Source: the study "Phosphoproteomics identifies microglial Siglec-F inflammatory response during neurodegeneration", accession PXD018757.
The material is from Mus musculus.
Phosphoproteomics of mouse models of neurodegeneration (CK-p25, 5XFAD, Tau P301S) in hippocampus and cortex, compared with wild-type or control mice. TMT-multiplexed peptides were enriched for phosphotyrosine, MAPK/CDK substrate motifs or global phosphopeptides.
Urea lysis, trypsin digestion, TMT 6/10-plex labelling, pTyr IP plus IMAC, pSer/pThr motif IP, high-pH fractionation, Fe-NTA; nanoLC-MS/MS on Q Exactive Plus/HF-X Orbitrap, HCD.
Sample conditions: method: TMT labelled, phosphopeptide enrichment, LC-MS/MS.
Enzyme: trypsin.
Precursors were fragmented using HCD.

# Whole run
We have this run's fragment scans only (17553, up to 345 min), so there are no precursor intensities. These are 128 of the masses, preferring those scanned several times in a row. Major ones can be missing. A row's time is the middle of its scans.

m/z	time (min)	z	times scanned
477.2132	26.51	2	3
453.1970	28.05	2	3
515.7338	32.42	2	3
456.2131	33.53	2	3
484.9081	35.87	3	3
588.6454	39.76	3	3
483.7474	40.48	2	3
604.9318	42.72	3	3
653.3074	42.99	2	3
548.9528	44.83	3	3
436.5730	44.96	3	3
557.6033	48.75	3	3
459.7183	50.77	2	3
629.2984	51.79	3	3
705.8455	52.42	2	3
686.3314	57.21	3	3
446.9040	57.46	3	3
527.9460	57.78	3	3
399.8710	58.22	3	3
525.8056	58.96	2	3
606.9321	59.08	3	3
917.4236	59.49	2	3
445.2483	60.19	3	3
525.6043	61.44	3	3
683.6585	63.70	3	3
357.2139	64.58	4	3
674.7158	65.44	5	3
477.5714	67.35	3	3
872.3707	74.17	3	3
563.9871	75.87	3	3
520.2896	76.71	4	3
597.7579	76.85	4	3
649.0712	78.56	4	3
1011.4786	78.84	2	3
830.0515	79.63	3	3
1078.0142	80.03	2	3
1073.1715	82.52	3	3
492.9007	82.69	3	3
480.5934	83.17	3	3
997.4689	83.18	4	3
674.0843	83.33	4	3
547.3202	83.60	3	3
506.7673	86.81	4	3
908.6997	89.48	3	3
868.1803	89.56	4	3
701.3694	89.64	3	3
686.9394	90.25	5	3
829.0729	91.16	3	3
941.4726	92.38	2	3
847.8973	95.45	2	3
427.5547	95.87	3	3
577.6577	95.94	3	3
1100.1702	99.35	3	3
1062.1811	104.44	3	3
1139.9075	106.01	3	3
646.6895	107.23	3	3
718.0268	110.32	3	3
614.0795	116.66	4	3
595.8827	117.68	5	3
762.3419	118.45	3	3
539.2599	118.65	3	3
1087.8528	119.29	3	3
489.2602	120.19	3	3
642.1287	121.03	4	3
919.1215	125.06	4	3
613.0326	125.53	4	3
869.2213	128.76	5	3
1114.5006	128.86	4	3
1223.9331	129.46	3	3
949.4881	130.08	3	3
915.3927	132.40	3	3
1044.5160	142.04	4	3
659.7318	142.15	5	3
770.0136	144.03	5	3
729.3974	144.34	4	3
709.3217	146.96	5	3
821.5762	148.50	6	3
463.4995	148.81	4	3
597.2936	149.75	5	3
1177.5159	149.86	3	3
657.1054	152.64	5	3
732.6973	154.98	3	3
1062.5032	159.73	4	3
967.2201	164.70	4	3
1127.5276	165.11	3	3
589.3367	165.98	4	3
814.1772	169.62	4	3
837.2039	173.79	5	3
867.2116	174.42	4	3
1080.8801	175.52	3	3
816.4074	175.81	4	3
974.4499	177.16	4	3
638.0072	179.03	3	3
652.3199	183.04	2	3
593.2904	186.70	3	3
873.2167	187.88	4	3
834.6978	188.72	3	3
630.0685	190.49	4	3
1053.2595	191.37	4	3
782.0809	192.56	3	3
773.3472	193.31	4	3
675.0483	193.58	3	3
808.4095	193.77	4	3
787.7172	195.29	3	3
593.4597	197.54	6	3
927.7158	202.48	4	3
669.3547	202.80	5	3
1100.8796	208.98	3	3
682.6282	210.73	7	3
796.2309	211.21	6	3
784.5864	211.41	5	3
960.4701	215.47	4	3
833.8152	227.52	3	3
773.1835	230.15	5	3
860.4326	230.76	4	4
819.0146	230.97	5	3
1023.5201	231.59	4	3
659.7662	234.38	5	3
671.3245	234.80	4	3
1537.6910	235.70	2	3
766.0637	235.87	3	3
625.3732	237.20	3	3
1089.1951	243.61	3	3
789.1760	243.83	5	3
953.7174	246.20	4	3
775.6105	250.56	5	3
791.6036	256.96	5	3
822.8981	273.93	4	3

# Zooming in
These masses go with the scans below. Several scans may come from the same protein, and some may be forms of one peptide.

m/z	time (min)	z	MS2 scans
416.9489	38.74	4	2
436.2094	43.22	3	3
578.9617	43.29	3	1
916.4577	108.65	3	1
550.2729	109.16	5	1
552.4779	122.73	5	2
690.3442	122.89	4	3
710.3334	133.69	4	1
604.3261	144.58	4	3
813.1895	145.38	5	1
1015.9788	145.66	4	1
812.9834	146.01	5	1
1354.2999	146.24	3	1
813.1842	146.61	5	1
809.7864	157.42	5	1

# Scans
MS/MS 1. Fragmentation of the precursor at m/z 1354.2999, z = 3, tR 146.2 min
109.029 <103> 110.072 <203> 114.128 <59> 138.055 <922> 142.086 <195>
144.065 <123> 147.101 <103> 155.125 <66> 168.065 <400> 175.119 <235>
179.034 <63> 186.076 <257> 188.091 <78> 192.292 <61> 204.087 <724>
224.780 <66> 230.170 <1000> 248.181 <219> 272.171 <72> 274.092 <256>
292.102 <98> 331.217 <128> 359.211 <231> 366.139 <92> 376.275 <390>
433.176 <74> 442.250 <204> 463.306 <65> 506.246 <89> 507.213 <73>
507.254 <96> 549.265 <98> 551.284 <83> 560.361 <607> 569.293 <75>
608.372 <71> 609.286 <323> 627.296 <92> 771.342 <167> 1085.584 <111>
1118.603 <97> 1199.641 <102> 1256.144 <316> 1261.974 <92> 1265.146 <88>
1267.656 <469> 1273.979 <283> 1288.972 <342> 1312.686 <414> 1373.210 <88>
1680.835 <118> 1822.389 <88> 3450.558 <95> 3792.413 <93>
Fragment assignments:
230.17  intact tag
560.36  y3
1312.69  y22++
376.28  y1
359.21  b1
442.25  b2-CH4SO
331.22  a1
1085.58  y18++
1199.64  y20++
1118.60  y8
506.25  b2
551.28  y8-NH3++
272.17  y3-NH3++
463.31  y2
Rank 1: (tmt)-EM(ox)PGS(ph)NIESS(ph)PEVEERPAVLSALDQSQSQPSK(tmt), 80% or (tmt)-EM(ox)PGS(ph)NIES(ph)SPEVEERPAVLSALDQSQSQPSK(tmt), 10%
These differ only in where the modification sits.
From: Serine/arginine repetitive matrix protein 2 (Srrm2, Q8BTI8)

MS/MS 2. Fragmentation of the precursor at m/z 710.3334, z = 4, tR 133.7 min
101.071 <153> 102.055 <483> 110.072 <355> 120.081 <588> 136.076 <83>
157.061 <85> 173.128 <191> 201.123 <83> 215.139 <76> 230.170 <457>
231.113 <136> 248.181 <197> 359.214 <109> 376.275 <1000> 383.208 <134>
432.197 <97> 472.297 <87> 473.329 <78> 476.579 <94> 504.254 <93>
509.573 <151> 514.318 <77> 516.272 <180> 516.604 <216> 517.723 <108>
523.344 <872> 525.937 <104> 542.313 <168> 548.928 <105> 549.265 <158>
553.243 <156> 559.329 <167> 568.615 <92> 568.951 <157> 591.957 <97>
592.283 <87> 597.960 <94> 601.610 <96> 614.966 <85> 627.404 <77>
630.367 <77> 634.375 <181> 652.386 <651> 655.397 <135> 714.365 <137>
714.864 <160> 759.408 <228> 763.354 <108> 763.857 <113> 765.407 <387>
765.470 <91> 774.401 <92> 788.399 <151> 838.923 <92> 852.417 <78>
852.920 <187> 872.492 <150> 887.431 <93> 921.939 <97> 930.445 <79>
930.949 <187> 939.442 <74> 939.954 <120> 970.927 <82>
Fragment assignments:
376.28  y1
523.34  y2
652.39  y3
120.08  imm F
102.06  imm E
230.17  intact tag
765.41  b5-H3PO4
110.07  imm H
173.13  internal LS-CO
930.95  y13-H2O++
634.38  y3-H2O
559.33  b3
383.21  b5-H3PO4++
939.95  y13++
763.86  b11-H3PO4++ M+1
359.21  b1
763.35  b11-H3PO4++
432.20  b5++
765.47  y4
472.30  b2
201.12  internal LS
Rank 1: (tmt)-ELSHS(ph)PPRENS(ph)FESSLEFK(tmt), 90%
From: Serine/arginine repetitive matrix protein 2 (Srrm2, Q8BTI8)

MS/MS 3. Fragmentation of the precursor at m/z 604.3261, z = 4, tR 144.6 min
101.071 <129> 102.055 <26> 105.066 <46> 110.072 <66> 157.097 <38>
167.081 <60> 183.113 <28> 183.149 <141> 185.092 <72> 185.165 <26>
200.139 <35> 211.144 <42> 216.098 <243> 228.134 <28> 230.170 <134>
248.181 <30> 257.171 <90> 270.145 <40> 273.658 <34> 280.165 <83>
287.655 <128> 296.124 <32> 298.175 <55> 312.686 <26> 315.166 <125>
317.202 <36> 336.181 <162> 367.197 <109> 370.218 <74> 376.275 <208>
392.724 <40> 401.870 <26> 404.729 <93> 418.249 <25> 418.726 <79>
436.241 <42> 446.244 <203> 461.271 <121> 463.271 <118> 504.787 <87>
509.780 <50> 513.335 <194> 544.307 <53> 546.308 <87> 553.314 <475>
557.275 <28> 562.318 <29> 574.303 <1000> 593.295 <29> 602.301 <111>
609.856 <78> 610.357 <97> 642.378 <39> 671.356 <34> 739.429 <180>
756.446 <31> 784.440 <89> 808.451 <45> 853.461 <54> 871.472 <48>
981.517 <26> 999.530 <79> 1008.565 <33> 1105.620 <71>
Fragment assignments:
574.30  b3
553.31  y8-H3PO4++
216.10  internal SQ
376.28  y1
446.24  b2
513.34  y2
739.43  y4
183.15  internal PL-CO
230.17  intact tag
101.07  imm Q
315.17  internal SQV
461.27  y6-H3PO4++
602.30  y8++
610.36  y9-H3PO4++ M+1
404.73  y5-H3PO4++
257.17  y2++
784.44  b5
504.79  y7-H3PO4++
546.31  a3
280.17  internal PLS-H2O
999.53  b7
609.86  y9-H3PO4++
370.22  y4++
185.09  internal PS
1105.62  y8-H3PO4
110.07  imm H
167.08  internal PS-H2O
298.18  internal PLS
853.46  b6-H2O
871.47  b6
808.45  y5-H3PO4
211.14  internal PL
642.38  y3
157.10  internal PS-CO
317.20  b1
200.14  internal QV-CO
671.36  b4
1008.57  y7-H3PO4
756.45  a5
593.30  y8-H2O++
557.28  b3-NH3
228.13  internal QV
981.52  b7-H2O
102.06  imm E
312.69  y3-H2O++
401.87  y8+++
418.25  a2
Rank 1: (tmt)-SEQPLSQVLPSLS(ph)PEHK(tmt), 99%
From: Serine/arginine repetitive matrix protein 2 (Srrm2, Q8BTI8)

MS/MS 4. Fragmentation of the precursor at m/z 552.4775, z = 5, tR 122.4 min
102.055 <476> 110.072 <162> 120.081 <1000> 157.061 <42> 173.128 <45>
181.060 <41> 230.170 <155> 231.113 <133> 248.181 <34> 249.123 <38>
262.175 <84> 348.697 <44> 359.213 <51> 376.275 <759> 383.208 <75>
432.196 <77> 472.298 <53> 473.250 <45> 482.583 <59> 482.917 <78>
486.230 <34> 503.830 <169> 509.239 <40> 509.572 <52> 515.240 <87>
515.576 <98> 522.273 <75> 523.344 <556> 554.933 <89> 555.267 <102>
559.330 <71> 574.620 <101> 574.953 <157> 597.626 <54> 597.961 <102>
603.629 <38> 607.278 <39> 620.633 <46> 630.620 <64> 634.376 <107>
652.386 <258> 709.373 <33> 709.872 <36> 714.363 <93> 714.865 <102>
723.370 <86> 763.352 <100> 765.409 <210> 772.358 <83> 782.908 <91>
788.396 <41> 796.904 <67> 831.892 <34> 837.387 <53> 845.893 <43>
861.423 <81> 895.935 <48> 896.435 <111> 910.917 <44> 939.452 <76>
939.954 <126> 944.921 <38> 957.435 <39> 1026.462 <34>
Compared with scan 2, the neutral mass is about 79.95 Da lighter. The peaks in common include scan 2's b1, b2, b3, b5++, y1, y2 and y3.
Fragment assignments:
120.08  imm F
376.28  y1
523.34  y2
102.06  imm E
652.39  y3
765.41  b5-H3PO4
110.07  imm H
230.17  intact tag
634.38  y3-H2O
763.35  b11-H2O++
515.58  b11+++ M+1
515.24  b11+++
723.37  b11-H3PO4++
262.18  y2++
772.36  b11++
861.42  b13-H3PO4++
432.20  b5++
383.21  b5-H3PO4++
559.33  b3
796.90  b12-H3PO4++
472.30  b2
359.21  b1
348.70  b4++
845.89  b12++
607.28  b13+++
944.92  b14-H2O++
486.23  b10+++
Rank 1: (tmt)-ELSHS(ph)PPRENSFESSLEFK(tmt), 98%
From: Serine/arginine repetitive matrix protein 2 (Srrm2, Q8BTI8)

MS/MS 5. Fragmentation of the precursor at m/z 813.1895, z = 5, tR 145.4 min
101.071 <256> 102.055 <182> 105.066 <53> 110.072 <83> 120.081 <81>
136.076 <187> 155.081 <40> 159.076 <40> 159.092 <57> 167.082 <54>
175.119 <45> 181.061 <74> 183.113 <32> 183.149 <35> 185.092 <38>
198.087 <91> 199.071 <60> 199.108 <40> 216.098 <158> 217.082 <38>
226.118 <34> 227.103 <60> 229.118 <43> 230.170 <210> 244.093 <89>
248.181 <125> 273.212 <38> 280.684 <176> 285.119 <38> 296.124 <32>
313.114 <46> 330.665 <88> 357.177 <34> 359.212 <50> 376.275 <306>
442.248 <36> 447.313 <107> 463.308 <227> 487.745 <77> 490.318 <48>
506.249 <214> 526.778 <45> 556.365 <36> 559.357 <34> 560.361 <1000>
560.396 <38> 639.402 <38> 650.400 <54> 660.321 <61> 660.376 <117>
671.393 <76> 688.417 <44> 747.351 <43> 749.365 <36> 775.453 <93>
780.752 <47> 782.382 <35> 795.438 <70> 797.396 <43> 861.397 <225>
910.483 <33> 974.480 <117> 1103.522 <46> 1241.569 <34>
Fragment assignments:
560.36  y3
376.28  y1
101.07  imm Q
463.31  y2
861.40  b6
506.25  b2
230.17  intact tag
102.06  imm E
280.68  y3++
216.10  internal QS
974.48  b7
775.45  y5
198.09  internal QS-H2O
244.09  internal DQ
671.39  y4-NH3
660.32  b4
227.10  internal PE
167.08  internal PS-H2O
359.21  b1
1103.52  b8
688.42  y4
797.40  b6-CH4SO
747.35  b5
229.12  internal EV
199.11  internal PE-CO
159.08  internal SA
155.08  internal PG
185.09  internal PS
442.25  b2-CH4SO
357.18  internal NIE
226.12  internal QP
910.48  b7-CH4SO
Rank 1: (tmt)-EM(ox)PGSNIES(ph)S(ph)PEVEERPAVLSALDQSQSQPSK(tmt) at M+1, 25% or (tmt)-EM(ox)PGSNIESS(ph)PEVEERPAVLS(ph)ALDQSQSQPSK(tmt) at M+1, 20% or (tmt)-EM(ox)PGSNIESS(ph)PEVEERPAVLSALDQS(ph)QSQPSK(tmt) at M+1, 20% or (tmt)-EM(ox)PGSNIES(ph)SPEVEERPAVLSALDQS(ph)QSQPSK(tmt) at M+1, 5%
These differ only in where the modification sits.
From: Serine/arginine repetitive matrix protein 2 (Srrm2, Q8BTI8), if the peptide is right

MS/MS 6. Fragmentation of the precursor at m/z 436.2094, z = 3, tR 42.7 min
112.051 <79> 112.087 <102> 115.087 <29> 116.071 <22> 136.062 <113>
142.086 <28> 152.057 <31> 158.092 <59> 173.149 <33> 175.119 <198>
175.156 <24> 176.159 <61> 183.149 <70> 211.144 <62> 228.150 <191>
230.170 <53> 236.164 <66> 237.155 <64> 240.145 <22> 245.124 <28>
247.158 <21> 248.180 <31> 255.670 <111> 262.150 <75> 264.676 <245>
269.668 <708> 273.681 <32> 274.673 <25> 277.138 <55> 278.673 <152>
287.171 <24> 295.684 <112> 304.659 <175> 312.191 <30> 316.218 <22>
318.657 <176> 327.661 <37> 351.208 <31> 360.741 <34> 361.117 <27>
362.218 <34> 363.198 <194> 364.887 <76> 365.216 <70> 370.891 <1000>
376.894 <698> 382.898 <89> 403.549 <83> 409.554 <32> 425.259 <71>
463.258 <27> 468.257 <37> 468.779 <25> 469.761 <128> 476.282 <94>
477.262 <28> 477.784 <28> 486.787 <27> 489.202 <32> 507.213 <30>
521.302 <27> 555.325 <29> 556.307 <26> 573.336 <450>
Fragment assignments:
573.34  y5
175.12  y1
363.20  y3
228.15  b2-H3PO4++
318.66  b3-H3PO4++
112.09  imm R-NH3
476.28  y4
403.55  prec-H3PO4+++
262.15  y2
158.09  y1-NH3
277.14  b2++
230.17  intact tag
312.19  internal PLT
555.33  y5-H2O
245.12  y2-NH3
556.31  y5-NH3
287.17  y5++
Rank 1: (tmt)-S(ph)RT(ph)PLTSR, 99%
From: Serine/arginine repetitive matrix protein 2 (Srrm2, Q8BTI8)

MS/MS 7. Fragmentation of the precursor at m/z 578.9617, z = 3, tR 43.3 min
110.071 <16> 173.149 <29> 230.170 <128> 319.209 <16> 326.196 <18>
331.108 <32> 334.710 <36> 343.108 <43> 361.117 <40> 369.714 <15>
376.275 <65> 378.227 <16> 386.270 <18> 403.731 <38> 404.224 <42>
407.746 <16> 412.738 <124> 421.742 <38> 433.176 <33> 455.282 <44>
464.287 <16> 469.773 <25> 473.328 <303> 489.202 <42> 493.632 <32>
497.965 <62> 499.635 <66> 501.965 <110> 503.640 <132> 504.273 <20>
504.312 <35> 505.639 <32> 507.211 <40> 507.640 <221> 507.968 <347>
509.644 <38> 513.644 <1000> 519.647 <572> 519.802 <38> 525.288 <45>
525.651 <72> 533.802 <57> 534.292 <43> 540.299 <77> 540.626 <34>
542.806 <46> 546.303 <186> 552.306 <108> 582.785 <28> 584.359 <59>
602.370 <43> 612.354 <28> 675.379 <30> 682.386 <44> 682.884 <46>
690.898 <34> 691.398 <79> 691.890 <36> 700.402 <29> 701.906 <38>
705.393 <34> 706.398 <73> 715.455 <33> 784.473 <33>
Fragment assignments:
473.33  y2
546.30  prec-H3PO4+++
230.17  intact tag
376.28  y1
584.36  y3-H2O
602.37  y3
334.71  b4-H3PO4++
715.46  y4
784.47  y5-H3PO4
582.79  b8-H3PO4++
386.27  b1
378.23  b5-H3PO4++
Rank 1: (tmt)-RGS(ph)RSS(ph)IEPK(tmt), 75% or (tmt)-RGSRS(ph)S(ph)IEPK(tmt), 15% or (tmt)-RGS(ph)RS(ph)SIEPK(tmt), 10%
These differ only in where the modification sits.
From: Serine/arginine repetitive matrix protein 2 (Srrm2, Q8BTI8)

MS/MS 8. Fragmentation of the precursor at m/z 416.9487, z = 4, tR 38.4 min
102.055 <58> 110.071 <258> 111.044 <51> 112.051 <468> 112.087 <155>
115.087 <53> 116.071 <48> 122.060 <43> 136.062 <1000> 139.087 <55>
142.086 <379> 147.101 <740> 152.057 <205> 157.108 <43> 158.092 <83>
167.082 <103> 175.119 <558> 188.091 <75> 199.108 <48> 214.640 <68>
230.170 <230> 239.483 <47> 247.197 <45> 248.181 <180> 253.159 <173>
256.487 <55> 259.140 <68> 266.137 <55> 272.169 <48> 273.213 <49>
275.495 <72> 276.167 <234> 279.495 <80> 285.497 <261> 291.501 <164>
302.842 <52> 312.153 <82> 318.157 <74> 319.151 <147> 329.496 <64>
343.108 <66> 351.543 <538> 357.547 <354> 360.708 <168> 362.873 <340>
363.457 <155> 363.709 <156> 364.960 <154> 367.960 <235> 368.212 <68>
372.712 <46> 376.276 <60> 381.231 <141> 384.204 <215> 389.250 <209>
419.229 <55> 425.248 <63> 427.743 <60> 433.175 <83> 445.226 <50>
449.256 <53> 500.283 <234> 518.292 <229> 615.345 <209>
Fragment assignments:
175.12  y1
276.17  y2
500.28  y4-H2O
230.17  intact tag
518.29  y4
389.25  y3
615.35  y5
112.09  imm R-NH3
158.09  y1-NH3
259.14  y2-NH3
102.06  imm E
239.48  b4+++
157.11  y1-H2O
Rank 1: (tmt)-RSSRS(ph)S(ph)PELTR, 25% or (tmt)-RS(ph)SRSS(ph)PELTR, 25% or (tmt)-RSS(ph)RSS(ph)PELTR, 20% or (tmt)-RS(ph)S(ph)RSSPELTR, 10%
These differ only in where the modification sits.
From: Serine/arginine repetitive matrix protein 2 (Srrm2, Q8BTI8), if the peptide is right

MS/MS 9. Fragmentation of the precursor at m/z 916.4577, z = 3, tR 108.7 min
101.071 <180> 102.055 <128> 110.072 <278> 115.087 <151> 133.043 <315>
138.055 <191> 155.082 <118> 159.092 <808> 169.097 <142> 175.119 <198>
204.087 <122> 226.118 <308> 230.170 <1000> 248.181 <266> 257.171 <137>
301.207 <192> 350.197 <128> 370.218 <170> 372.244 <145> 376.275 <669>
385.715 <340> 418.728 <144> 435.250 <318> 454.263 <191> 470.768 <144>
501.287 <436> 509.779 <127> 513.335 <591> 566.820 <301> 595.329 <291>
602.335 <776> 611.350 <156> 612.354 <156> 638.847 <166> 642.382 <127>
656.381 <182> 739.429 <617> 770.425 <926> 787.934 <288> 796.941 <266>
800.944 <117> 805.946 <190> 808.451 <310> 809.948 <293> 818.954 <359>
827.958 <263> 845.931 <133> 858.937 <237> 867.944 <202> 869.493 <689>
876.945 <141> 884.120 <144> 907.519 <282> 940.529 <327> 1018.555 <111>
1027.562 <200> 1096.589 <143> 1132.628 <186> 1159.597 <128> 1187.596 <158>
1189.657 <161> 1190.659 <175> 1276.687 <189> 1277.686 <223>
Fragment assignments:
230.17  intact tag
770.43  b6
159.09  imm W
602.34  b4
869.49  b7
376.28  y1
739.43  y4
513.34  y2
501.29  b3
940.53  b8
133.04  imm C(cam)
808.45  y5-H3PO4
226.12  internal PQ
566.82  y8-H3PO4++
595.33  y9-H3PO4++
907.52  y6-H3PO4
110.07  imm H
1277.69  y10-H3PO4 M+1
1027.56  b9
301.21  b1
454.26  y6-H3PO4++
1276.69  y10-H3PO4
1132.63  y8-H3PO4
101.07  imm Q
1190.66  y9-H3PO4 M+1
370.22  y4++
638.85  y10-H3PO4++
1189.66  y9-H3PO4
1187.60  b10
372.24  b2
169.10  internal PA
257.17  y2++
102.06  imm E
1159.60  a10
642.38  y3
155.08  internal GP
Rank 1: (tmt)-AAETPAVASC(cam)WSGPQVS(ph)PEHK(tmt), 99%
From: Serine/arginine repetitive matrix protein 2 (Srrm2, Q8BTI8)

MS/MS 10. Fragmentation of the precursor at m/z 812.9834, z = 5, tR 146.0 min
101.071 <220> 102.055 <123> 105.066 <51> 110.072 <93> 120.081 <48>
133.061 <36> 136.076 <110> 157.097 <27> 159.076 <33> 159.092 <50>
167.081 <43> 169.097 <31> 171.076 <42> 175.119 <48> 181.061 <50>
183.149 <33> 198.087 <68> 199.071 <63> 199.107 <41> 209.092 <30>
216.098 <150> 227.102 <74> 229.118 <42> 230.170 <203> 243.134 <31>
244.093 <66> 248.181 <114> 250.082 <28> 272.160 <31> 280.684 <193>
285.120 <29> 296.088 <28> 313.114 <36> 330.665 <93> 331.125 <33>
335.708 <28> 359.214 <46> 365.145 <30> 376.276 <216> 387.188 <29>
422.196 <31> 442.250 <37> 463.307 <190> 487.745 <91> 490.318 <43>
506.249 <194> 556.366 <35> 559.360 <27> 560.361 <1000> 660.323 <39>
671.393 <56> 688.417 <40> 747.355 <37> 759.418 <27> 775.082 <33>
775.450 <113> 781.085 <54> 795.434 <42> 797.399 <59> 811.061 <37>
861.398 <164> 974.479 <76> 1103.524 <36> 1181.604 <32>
Fragment assignments:
560.36  y3
101.07  imm Q
376.28  y1
230.17  intact tag
506.25  b2
280.68  y3++
463.31  y2
861.40  b6
216.10  internal QS
102.06  imm E
775.45  y5
974.48  b7
227.10  internal PE
198.09  internal QS-H2O
244.09  internal DQ
797.40  b6-CH4SO
671.39  y4-NH3
359.21  b1
229.12  internal EV
199.11  internal PE-CO
688.42  y4
660.32  b4
747.36  b5
442.25  b2-CH4SO
313.11  internal DQS-H2O
1103.52  b8
159.08  internal SA
331.13  internal DQS
169.10  internal PA
243.13  internal IE
272.16  internal LSA
209.09  internal PE-H2O
387.19  internal SALD
335.71  y4-H2O++
Rank 1: (tmt)-EM(ox)PGSNIES(ph)S(ph)PEVEERPAVLSALDQSQSQPSK(tmt), 30% or (tmt)-EM(ox)PGSNIESS(ph)PEVEERPAVLS(ph)ALDQSQSQPSK(tmt), 20% or (tmt)-EM(ox)PGSNIESS(ph)PEVEERPAVLSALDQS(ph)QSQPSK(tmt), 20% or (tmt)-EM(ox)PGSNIES(ph)SPEVEERPAVLS(ph)ALDQSQSQPSK(tmt), 10%
These differ only in where the modification sits.
From: Serine/arginine repetitive matrix protein 2 (Srrm2, Q8BTI8), if the peptide is right

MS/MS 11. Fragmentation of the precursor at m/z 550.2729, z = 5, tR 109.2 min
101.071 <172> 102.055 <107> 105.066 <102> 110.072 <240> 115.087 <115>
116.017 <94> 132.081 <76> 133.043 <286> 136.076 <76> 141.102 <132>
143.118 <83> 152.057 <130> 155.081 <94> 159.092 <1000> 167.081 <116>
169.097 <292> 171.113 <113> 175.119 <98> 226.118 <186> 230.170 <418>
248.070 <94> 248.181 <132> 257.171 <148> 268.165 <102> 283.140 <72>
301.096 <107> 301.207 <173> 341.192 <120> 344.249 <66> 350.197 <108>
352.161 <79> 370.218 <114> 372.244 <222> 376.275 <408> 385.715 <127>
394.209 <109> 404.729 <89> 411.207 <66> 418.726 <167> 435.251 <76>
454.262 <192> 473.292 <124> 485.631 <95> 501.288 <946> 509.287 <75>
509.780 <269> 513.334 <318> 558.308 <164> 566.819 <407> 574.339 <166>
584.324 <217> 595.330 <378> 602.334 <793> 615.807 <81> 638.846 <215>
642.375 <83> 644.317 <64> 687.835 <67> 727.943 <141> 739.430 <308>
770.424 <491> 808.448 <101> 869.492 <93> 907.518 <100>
The same neutral mass as scan 9, at another charge. Shared peaks include that scan's b6, b7, y1, y2, y2++, y3, y4 and y4++.
Fragment assignments:
159.09  imm W
501.29  b3
602.33  b4
770.42  b6
230.17  intact tag
376.28  y1
566.82  y8-H3PO4++
595.33  y9-H3PO4++
513.33  y2
739.43  y4
169.10  internal PA
133.04  imm C(cam)
110.07  imm H
372.24  b2
584.32  b4-H2O
638.85  y10-H3PO4++
454.26  y6-H3PO4++
226.12  internal PQ
301.21  b1
101.07  imm Q
574.34  a4
257.17  y2++
141.10  internal PA-CO
473.29  a3
370.22  y4++
171.11  internal AV
102.06  imm E
268.17  internal PAV
808.45  y5-H3PO4
907.52  y6-H3PO4
155.08  internal GP
248.07  internal SC(cam)
869.49  b7
404.73  y5-H3PO4++
642.38  y3
143.12  internal AV-CO
615.81  y8++
283.14  internal GPQ
687.84  y10++
344.25  a2
644.32  y9++
Rank 1: (tmt)-AAETPAVASC(cam)WSGPQVS(ph)PEHK(tmt), 99%
From: Serine/arginine repetitive matrix protein 2 (Srrm2, Q8BTI8)

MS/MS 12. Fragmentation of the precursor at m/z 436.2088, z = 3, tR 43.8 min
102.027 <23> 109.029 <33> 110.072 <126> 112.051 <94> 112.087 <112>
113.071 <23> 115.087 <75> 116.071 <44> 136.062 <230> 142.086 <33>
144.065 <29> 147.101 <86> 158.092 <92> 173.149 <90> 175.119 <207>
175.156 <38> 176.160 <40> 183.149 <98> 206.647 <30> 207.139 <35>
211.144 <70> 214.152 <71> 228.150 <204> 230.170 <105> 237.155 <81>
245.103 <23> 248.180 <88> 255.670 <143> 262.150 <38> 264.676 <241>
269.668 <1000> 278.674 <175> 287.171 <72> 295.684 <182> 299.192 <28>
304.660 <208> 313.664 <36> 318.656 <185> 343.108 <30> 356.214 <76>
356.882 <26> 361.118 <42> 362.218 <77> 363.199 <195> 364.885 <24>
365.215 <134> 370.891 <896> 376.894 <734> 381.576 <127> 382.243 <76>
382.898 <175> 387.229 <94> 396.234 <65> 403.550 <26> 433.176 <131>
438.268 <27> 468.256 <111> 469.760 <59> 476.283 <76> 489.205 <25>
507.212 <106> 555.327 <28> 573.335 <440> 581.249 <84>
The same precursor as scan 6. The peaks in common include scan 6's y1, y2, y3, y4, y5 and y5++.
Fragment assignments:
573.34  y5
175.12  y1
228.15  b2-H3PO4++
363.20  y3
318.66  b3-H3PO4++
112.09  imm R-NH3
230.17  intact tag
158.09  y1-NH3
476.28  y4
287.17  y5++
262.15  y2
555.33  y5-H2O
403.55  prec-H3PO4+++
Rank 1: (tmt)-S(ph)RT(ph)PLTSR, 99%
From: Serine/arginine repetitive matrix protein 2 (Srrm2, Q8BTI8)

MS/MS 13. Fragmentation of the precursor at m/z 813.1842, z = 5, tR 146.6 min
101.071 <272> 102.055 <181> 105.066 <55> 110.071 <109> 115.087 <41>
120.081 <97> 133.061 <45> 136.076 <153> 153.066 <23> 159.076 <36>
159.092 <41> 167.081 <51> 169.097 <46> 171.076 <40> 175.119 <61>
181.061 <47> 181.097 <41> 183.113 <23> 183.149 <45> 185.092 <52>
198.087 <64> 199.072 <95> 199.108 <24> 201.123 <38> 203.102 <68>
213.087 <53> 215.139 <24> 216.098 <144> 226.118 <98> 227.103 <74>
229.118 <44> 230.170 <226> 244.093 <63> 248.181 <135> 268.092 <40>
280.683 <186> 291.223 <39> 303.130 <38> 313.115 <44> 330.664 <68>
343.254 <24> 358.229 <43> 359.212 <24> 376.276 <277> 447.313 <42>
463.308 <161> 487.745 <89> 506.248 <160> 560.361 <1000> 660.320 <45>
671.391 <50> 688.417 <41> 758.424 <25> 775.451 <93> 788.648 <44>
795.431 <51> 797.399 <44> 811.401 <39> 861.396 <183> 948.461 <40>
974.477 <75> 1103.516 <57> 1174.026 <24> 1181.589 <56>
Fragment assignments:
560.36  y3
376.28  y1
101.07  imm Q
230.17  intact tag
280.68  y3++
861.40  b6
102.06  imm E
463.31  y2
506.25  b2
216.10  internal QS
226.12  internal QP
775.45  y5
974.48  b7
227.10  internal PE
198.09  internal QS-H2O
244.09  internal DQ
1103.52  b8
185.09  internal PS
167.08  internal PS-H2O
671.39  y4-NH3
169.10  internal PA
660.32  b4
797.40  b6-CH4SO
229.12  internal EV
688.42  y4
201.12  internal LS
303.13  internal SQS
159.08  internal SA
758.42  y5-NH3
359.21  b1
199.11  internal PE-CO
183.11  internal LS-H2O
Rank 1: (tmt)-EM(ox)PGSNIES(ph)S(ph)PEVEERPAVLSALDQSQSQPSK(tmt) at M+1, 25% or (tmt)-EM(ox)PGSNIESS(ph)PEVEERPAVLS(ph)ALDQSQSQPSK(tmt) at M+1, 20% or (tmt)-EM(ox)PGSNIESS(ph)PEVEERPAVLSALDQS(ph)QSQPSK(tmt) at M+1, 20% or (tmt)-EM(ox)PGSNIES(ph)SPEVEERPAVLS(ph)ALDQSQSQPSK(tmt) at M+1, 5%
These differ only in where the modification sits.
From: Serine/arginine repetitive matrix protein 2 (Srrm2, Q8BTI8), if the peptide is right

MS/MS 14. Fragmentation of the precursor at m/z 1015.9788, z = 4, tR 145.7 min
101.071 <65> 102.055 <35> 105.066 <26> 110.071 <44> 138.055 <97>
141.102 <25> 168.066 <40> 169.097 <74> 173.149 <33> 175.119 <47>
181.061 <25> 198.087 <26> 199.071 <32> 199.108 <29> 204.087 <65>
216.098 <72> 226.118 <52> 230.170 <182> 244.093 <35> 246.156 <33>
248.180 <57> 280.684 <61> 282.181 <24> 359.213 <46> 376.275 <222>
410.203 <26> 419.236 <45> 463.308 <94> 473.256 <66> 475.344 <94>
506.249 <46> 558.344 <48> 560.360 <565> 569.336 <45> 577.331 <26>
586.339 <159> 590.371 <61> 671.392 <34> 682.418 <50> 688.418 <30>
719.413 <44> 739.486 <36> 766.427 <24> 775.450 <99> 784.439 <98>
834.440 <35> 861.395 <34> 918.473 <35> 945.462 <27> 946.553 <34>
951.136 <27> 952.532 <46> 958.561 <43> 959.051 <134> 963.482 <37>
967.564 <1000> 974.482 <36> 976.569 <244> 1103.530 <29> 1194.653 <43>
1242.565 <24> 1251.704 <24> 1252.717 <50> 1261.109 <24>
Fragment assignments:
560.36  y3
376.28  y1
230.17  intact tag
775.45  y5
463.31  y2
101.07  imm Q
280.68  y3++
506.25  b2
359.21  b1
974.48  b7
102.06  imm E
861.40  b6
671.39  y4-NH3
688.42  y4
1103.53  b8
Rank 1: (tmt)-EM(ox)PGSNIES(ph)S(ph)PEVEERPAVLSALDQSQSQPSK(tmt), 25% or (tmt)-EM(ox)PGSNIESS(ph)PEVEERPAVLS(ph)ALDQSQSQPSK(tmt), 20% or (tmt)-EM(ox)PGSNIESS(ph)PEVEERPAVLSALDQS(ph)QSQPSK(tmt), 20% or (tmt)-EM(ox)PGSNIES(ph)SPEVEERPAVLS(ph)ALDQSQSQPSK(tmt), 5%
These differ only in where the modification sits.
From: Serine/arginine repetitive matrix protein 2 (Srrm2, Q8BTI8), if the peptide is right

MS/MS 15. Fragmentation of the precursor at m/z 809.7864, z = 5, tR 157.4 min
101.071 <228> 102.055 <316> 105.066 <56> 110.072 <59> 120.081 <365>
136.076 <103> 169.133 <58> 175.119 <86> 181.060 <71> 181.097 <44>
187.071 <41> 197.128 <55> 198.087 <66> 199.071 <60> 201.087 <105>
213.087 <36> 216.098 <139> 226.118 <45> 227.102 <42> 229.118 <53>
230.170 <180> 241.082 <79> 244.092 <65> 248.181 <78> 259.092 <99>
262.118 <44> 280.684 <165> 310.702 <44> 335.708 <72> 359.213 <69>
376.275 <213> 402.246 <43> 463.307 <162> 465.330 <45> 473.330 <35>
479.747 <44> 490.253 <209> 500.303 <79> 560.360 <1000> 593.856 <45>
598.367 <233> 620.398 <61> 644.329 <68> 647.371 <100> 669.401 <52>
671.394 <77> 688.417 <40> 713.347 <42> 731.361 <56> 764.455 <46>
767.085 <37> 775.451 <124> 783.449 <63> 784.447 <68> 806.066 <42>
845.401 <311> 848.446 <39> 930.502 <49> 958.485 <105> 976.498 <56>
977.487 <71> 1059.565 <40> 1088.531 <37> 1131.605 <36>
Fragment assignments:
560.36  y3
102.06  imm E
845.40  b6
101.07  imm Q
376.28  y1
490.25  b2
230.17  intact tag
280.68  y3++
463.31  y2
216.10  internal QS
775.45  y5
958.49  b7
259.09  internal EE
241.08  internal EE-H2O
671.39  y4-NH3
335.71  y4-H2O++
359.21  b1
644.33  b4
198.09  internal QS-H2O
244.09  internal DQ
731.36  b5
229.12  internal EV
226.12  internal QP
227.10  internal PE
713.35  b5-H2O
688.42  y4
Rank 1: (tmt)-EMPGSNIES(ph)S(ph)PEVEERPAVLSALDQSQSQPSK(tmt), 30% or (tmt)-EMPGSNIESS(ph)PEVEERPAVLS(ph)ALDQSQSQPSK(tmt), 20% or (tmt)-EMPGSNIESS(ph)PEVEERPAVLSALDQS(ph)QSQPSK(tmt), 15% or (tmt)-EMPGSNIES(ph)SPEVEERPAVLS(ph)ALDQSQSQPSK(tmt), 10%
These differ only in where the modification sits.
From: Serine/arginine repetitive matrix protein 2 (Srrm2, Q8BTI8), if the peptide is right

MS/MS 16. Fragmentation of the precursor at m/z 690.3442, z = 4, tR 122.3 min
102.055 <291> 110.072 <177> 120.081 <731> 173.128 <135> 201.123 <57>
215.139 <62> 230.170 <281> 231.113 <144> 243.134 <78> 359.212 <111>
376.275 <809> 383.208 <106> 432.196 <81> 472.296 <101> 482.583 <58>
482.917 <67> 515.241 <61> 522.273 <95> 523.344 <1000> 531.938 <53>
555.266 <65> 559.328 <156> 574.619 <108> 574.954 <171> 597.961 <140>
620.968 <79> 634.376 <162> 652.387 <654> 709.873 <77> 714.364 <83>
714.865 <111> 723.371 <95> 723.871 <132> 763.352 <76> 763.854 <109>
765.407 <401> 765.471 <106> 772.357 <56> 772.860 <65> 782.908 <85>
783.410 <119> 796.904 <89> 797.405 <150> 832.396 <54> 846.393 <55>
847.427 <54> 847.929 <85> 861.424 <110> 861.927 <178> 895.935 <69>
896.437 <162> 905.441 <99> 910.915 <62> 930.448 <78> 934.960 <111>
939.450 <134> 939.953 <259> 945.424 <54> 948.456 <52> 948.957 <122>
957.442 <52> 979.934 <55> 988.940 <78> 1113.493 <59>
The same neutral mass as scan 4, at another charge and at about the same time. The peaks in common include scan 4's b2, b3, b5++, b11++, b11+++, y1, y2 and y3.
Fragment assignments:
523.34  y2
376.28  y1
120.08  imm F
652.39  y3
765.41  b5-H3PO4
102.06  imm E
230.17  intact tag
861.93  b13-H3PO4++ M+1
110.07  imm H
634.38  y3-H2O
559.33  b3
797.41  b12-H3PO4++ M+1
173.13  internal LS-CO
723.87  b11-H3PO4++ M+1
359.21  b1
861.42  b13-H3PO4++
763.85  b11-H2O++ M+1
383.21  b5-H3PO4++
765.47  y4
472.30  b2
723.37  b11-H3PO4++
796.90  b12-H3PO4++
432.20  b5++
988.94  b15-NH3++
243.13  internal LE
763.35  b11-H2O++
772.86  b11++ M+1
215.14  internal LE-CO
515.24  b11+++
201.12  internal LS
772.36  b11++
945.42  b14-NH3++
948.46  b15-H3PO4++
Rank 1: (tmt)-ELSHS(ph)PPRENSFESSLEFK(tmt), 95%
From: Serine/arginine repetitive matrix protein 2 (Srrm2, Q8BTI8)

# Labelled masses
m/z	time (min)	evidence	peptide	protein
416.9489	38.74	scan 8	(tmt)-RSSRS(ph)S(ph)PELTR (only a guess)	Srrm2, if the peptide is right
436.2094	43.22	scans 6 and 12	(tmt)-S(ph)RT(ph)PLTSR	Srrm2
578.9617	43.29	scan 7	(tmt)-RGS(ph)RSS(ph)IEPK(tmt) (site uncertain)	Srrm2
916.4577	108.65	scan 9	(tmt)-AAETPAVASC(cam)WSGPQVS(ph)PEHK(tmt)	Srrm2
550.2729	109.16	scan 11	(tmt)-AAETPAVASC(cam)WSGPQVS(ph)PEHK(tmt)	Srrm2
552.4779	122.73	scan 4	(tmt)-ELSHS(ph)PPRENSFESSLEFK(tmt)	Srrm2
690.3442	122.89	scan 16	(tmt)-ELSHS(ph)PPRENSFESSLEFK(tmt)	Srrm2
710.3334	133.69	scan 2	(tmt)-ELSHS(ph)PPRENS(ph)FESSLEFK(tmt)	Srrm2
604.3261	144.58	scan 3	(tmt)-SEQPLSQVLPSLS(ph)PEHK(tmt)	Srrm2
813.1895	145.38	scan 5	(tmt)-EM(ox)PGSNIES(ph)S(ph)PEVEERPAVLSALDQSQSQPSK(tmt) at M+1 (only a guess)	Srrm2, if the peptide is right
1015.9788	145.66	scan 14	(tmt)-EM(ox)PGSNIES(ph)S(ph)PEVEERPAVLSALDQSQSQPSK(tmt) (only a guess)	Srrm2, if the peptide is right
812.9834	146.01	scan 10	(tmt)-EM(ox)PGSNIES(ph)S(ph)PEVEERPAVLSALDQSQSQPSK(tmt) (only a guess)	Srrm2, if the peptide is right
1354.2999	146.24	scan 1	(tmt)-EM(ox)PGS(ph)NIESS(ph)PEVEERPAVLSALDQSQSQPSK(tmt) (site uncertain)	Srrm2
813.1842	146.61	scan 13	(tmt)-EM(ox)PGSNIES(ph)S(ph)PEVEERPAVLSALDQSQSQPSK(tmt) at M+1 (only a guess)	Srrm2, if the peptide is right
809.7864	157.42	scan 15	(tmt)-EMPGSNIES(ph)S(ph)PEVEERPAVLSALDQSQSQPSK(tmt) (only a guess)	Srrm2, if the peptide is right

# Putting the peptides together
- Scans 1, 2, 3, 4, 6, 7, 9, 11, 12 and 16: 6 peptides of Serine/arginine repetitive matrix protein 2 (Srrm2, Q8BTI8). These scans cover residues 1204-1292, 1626-1635 and 1798-1805 of its 2703 residues. Scans 5, 8, 10, 13, 14 and 15 may belong here too.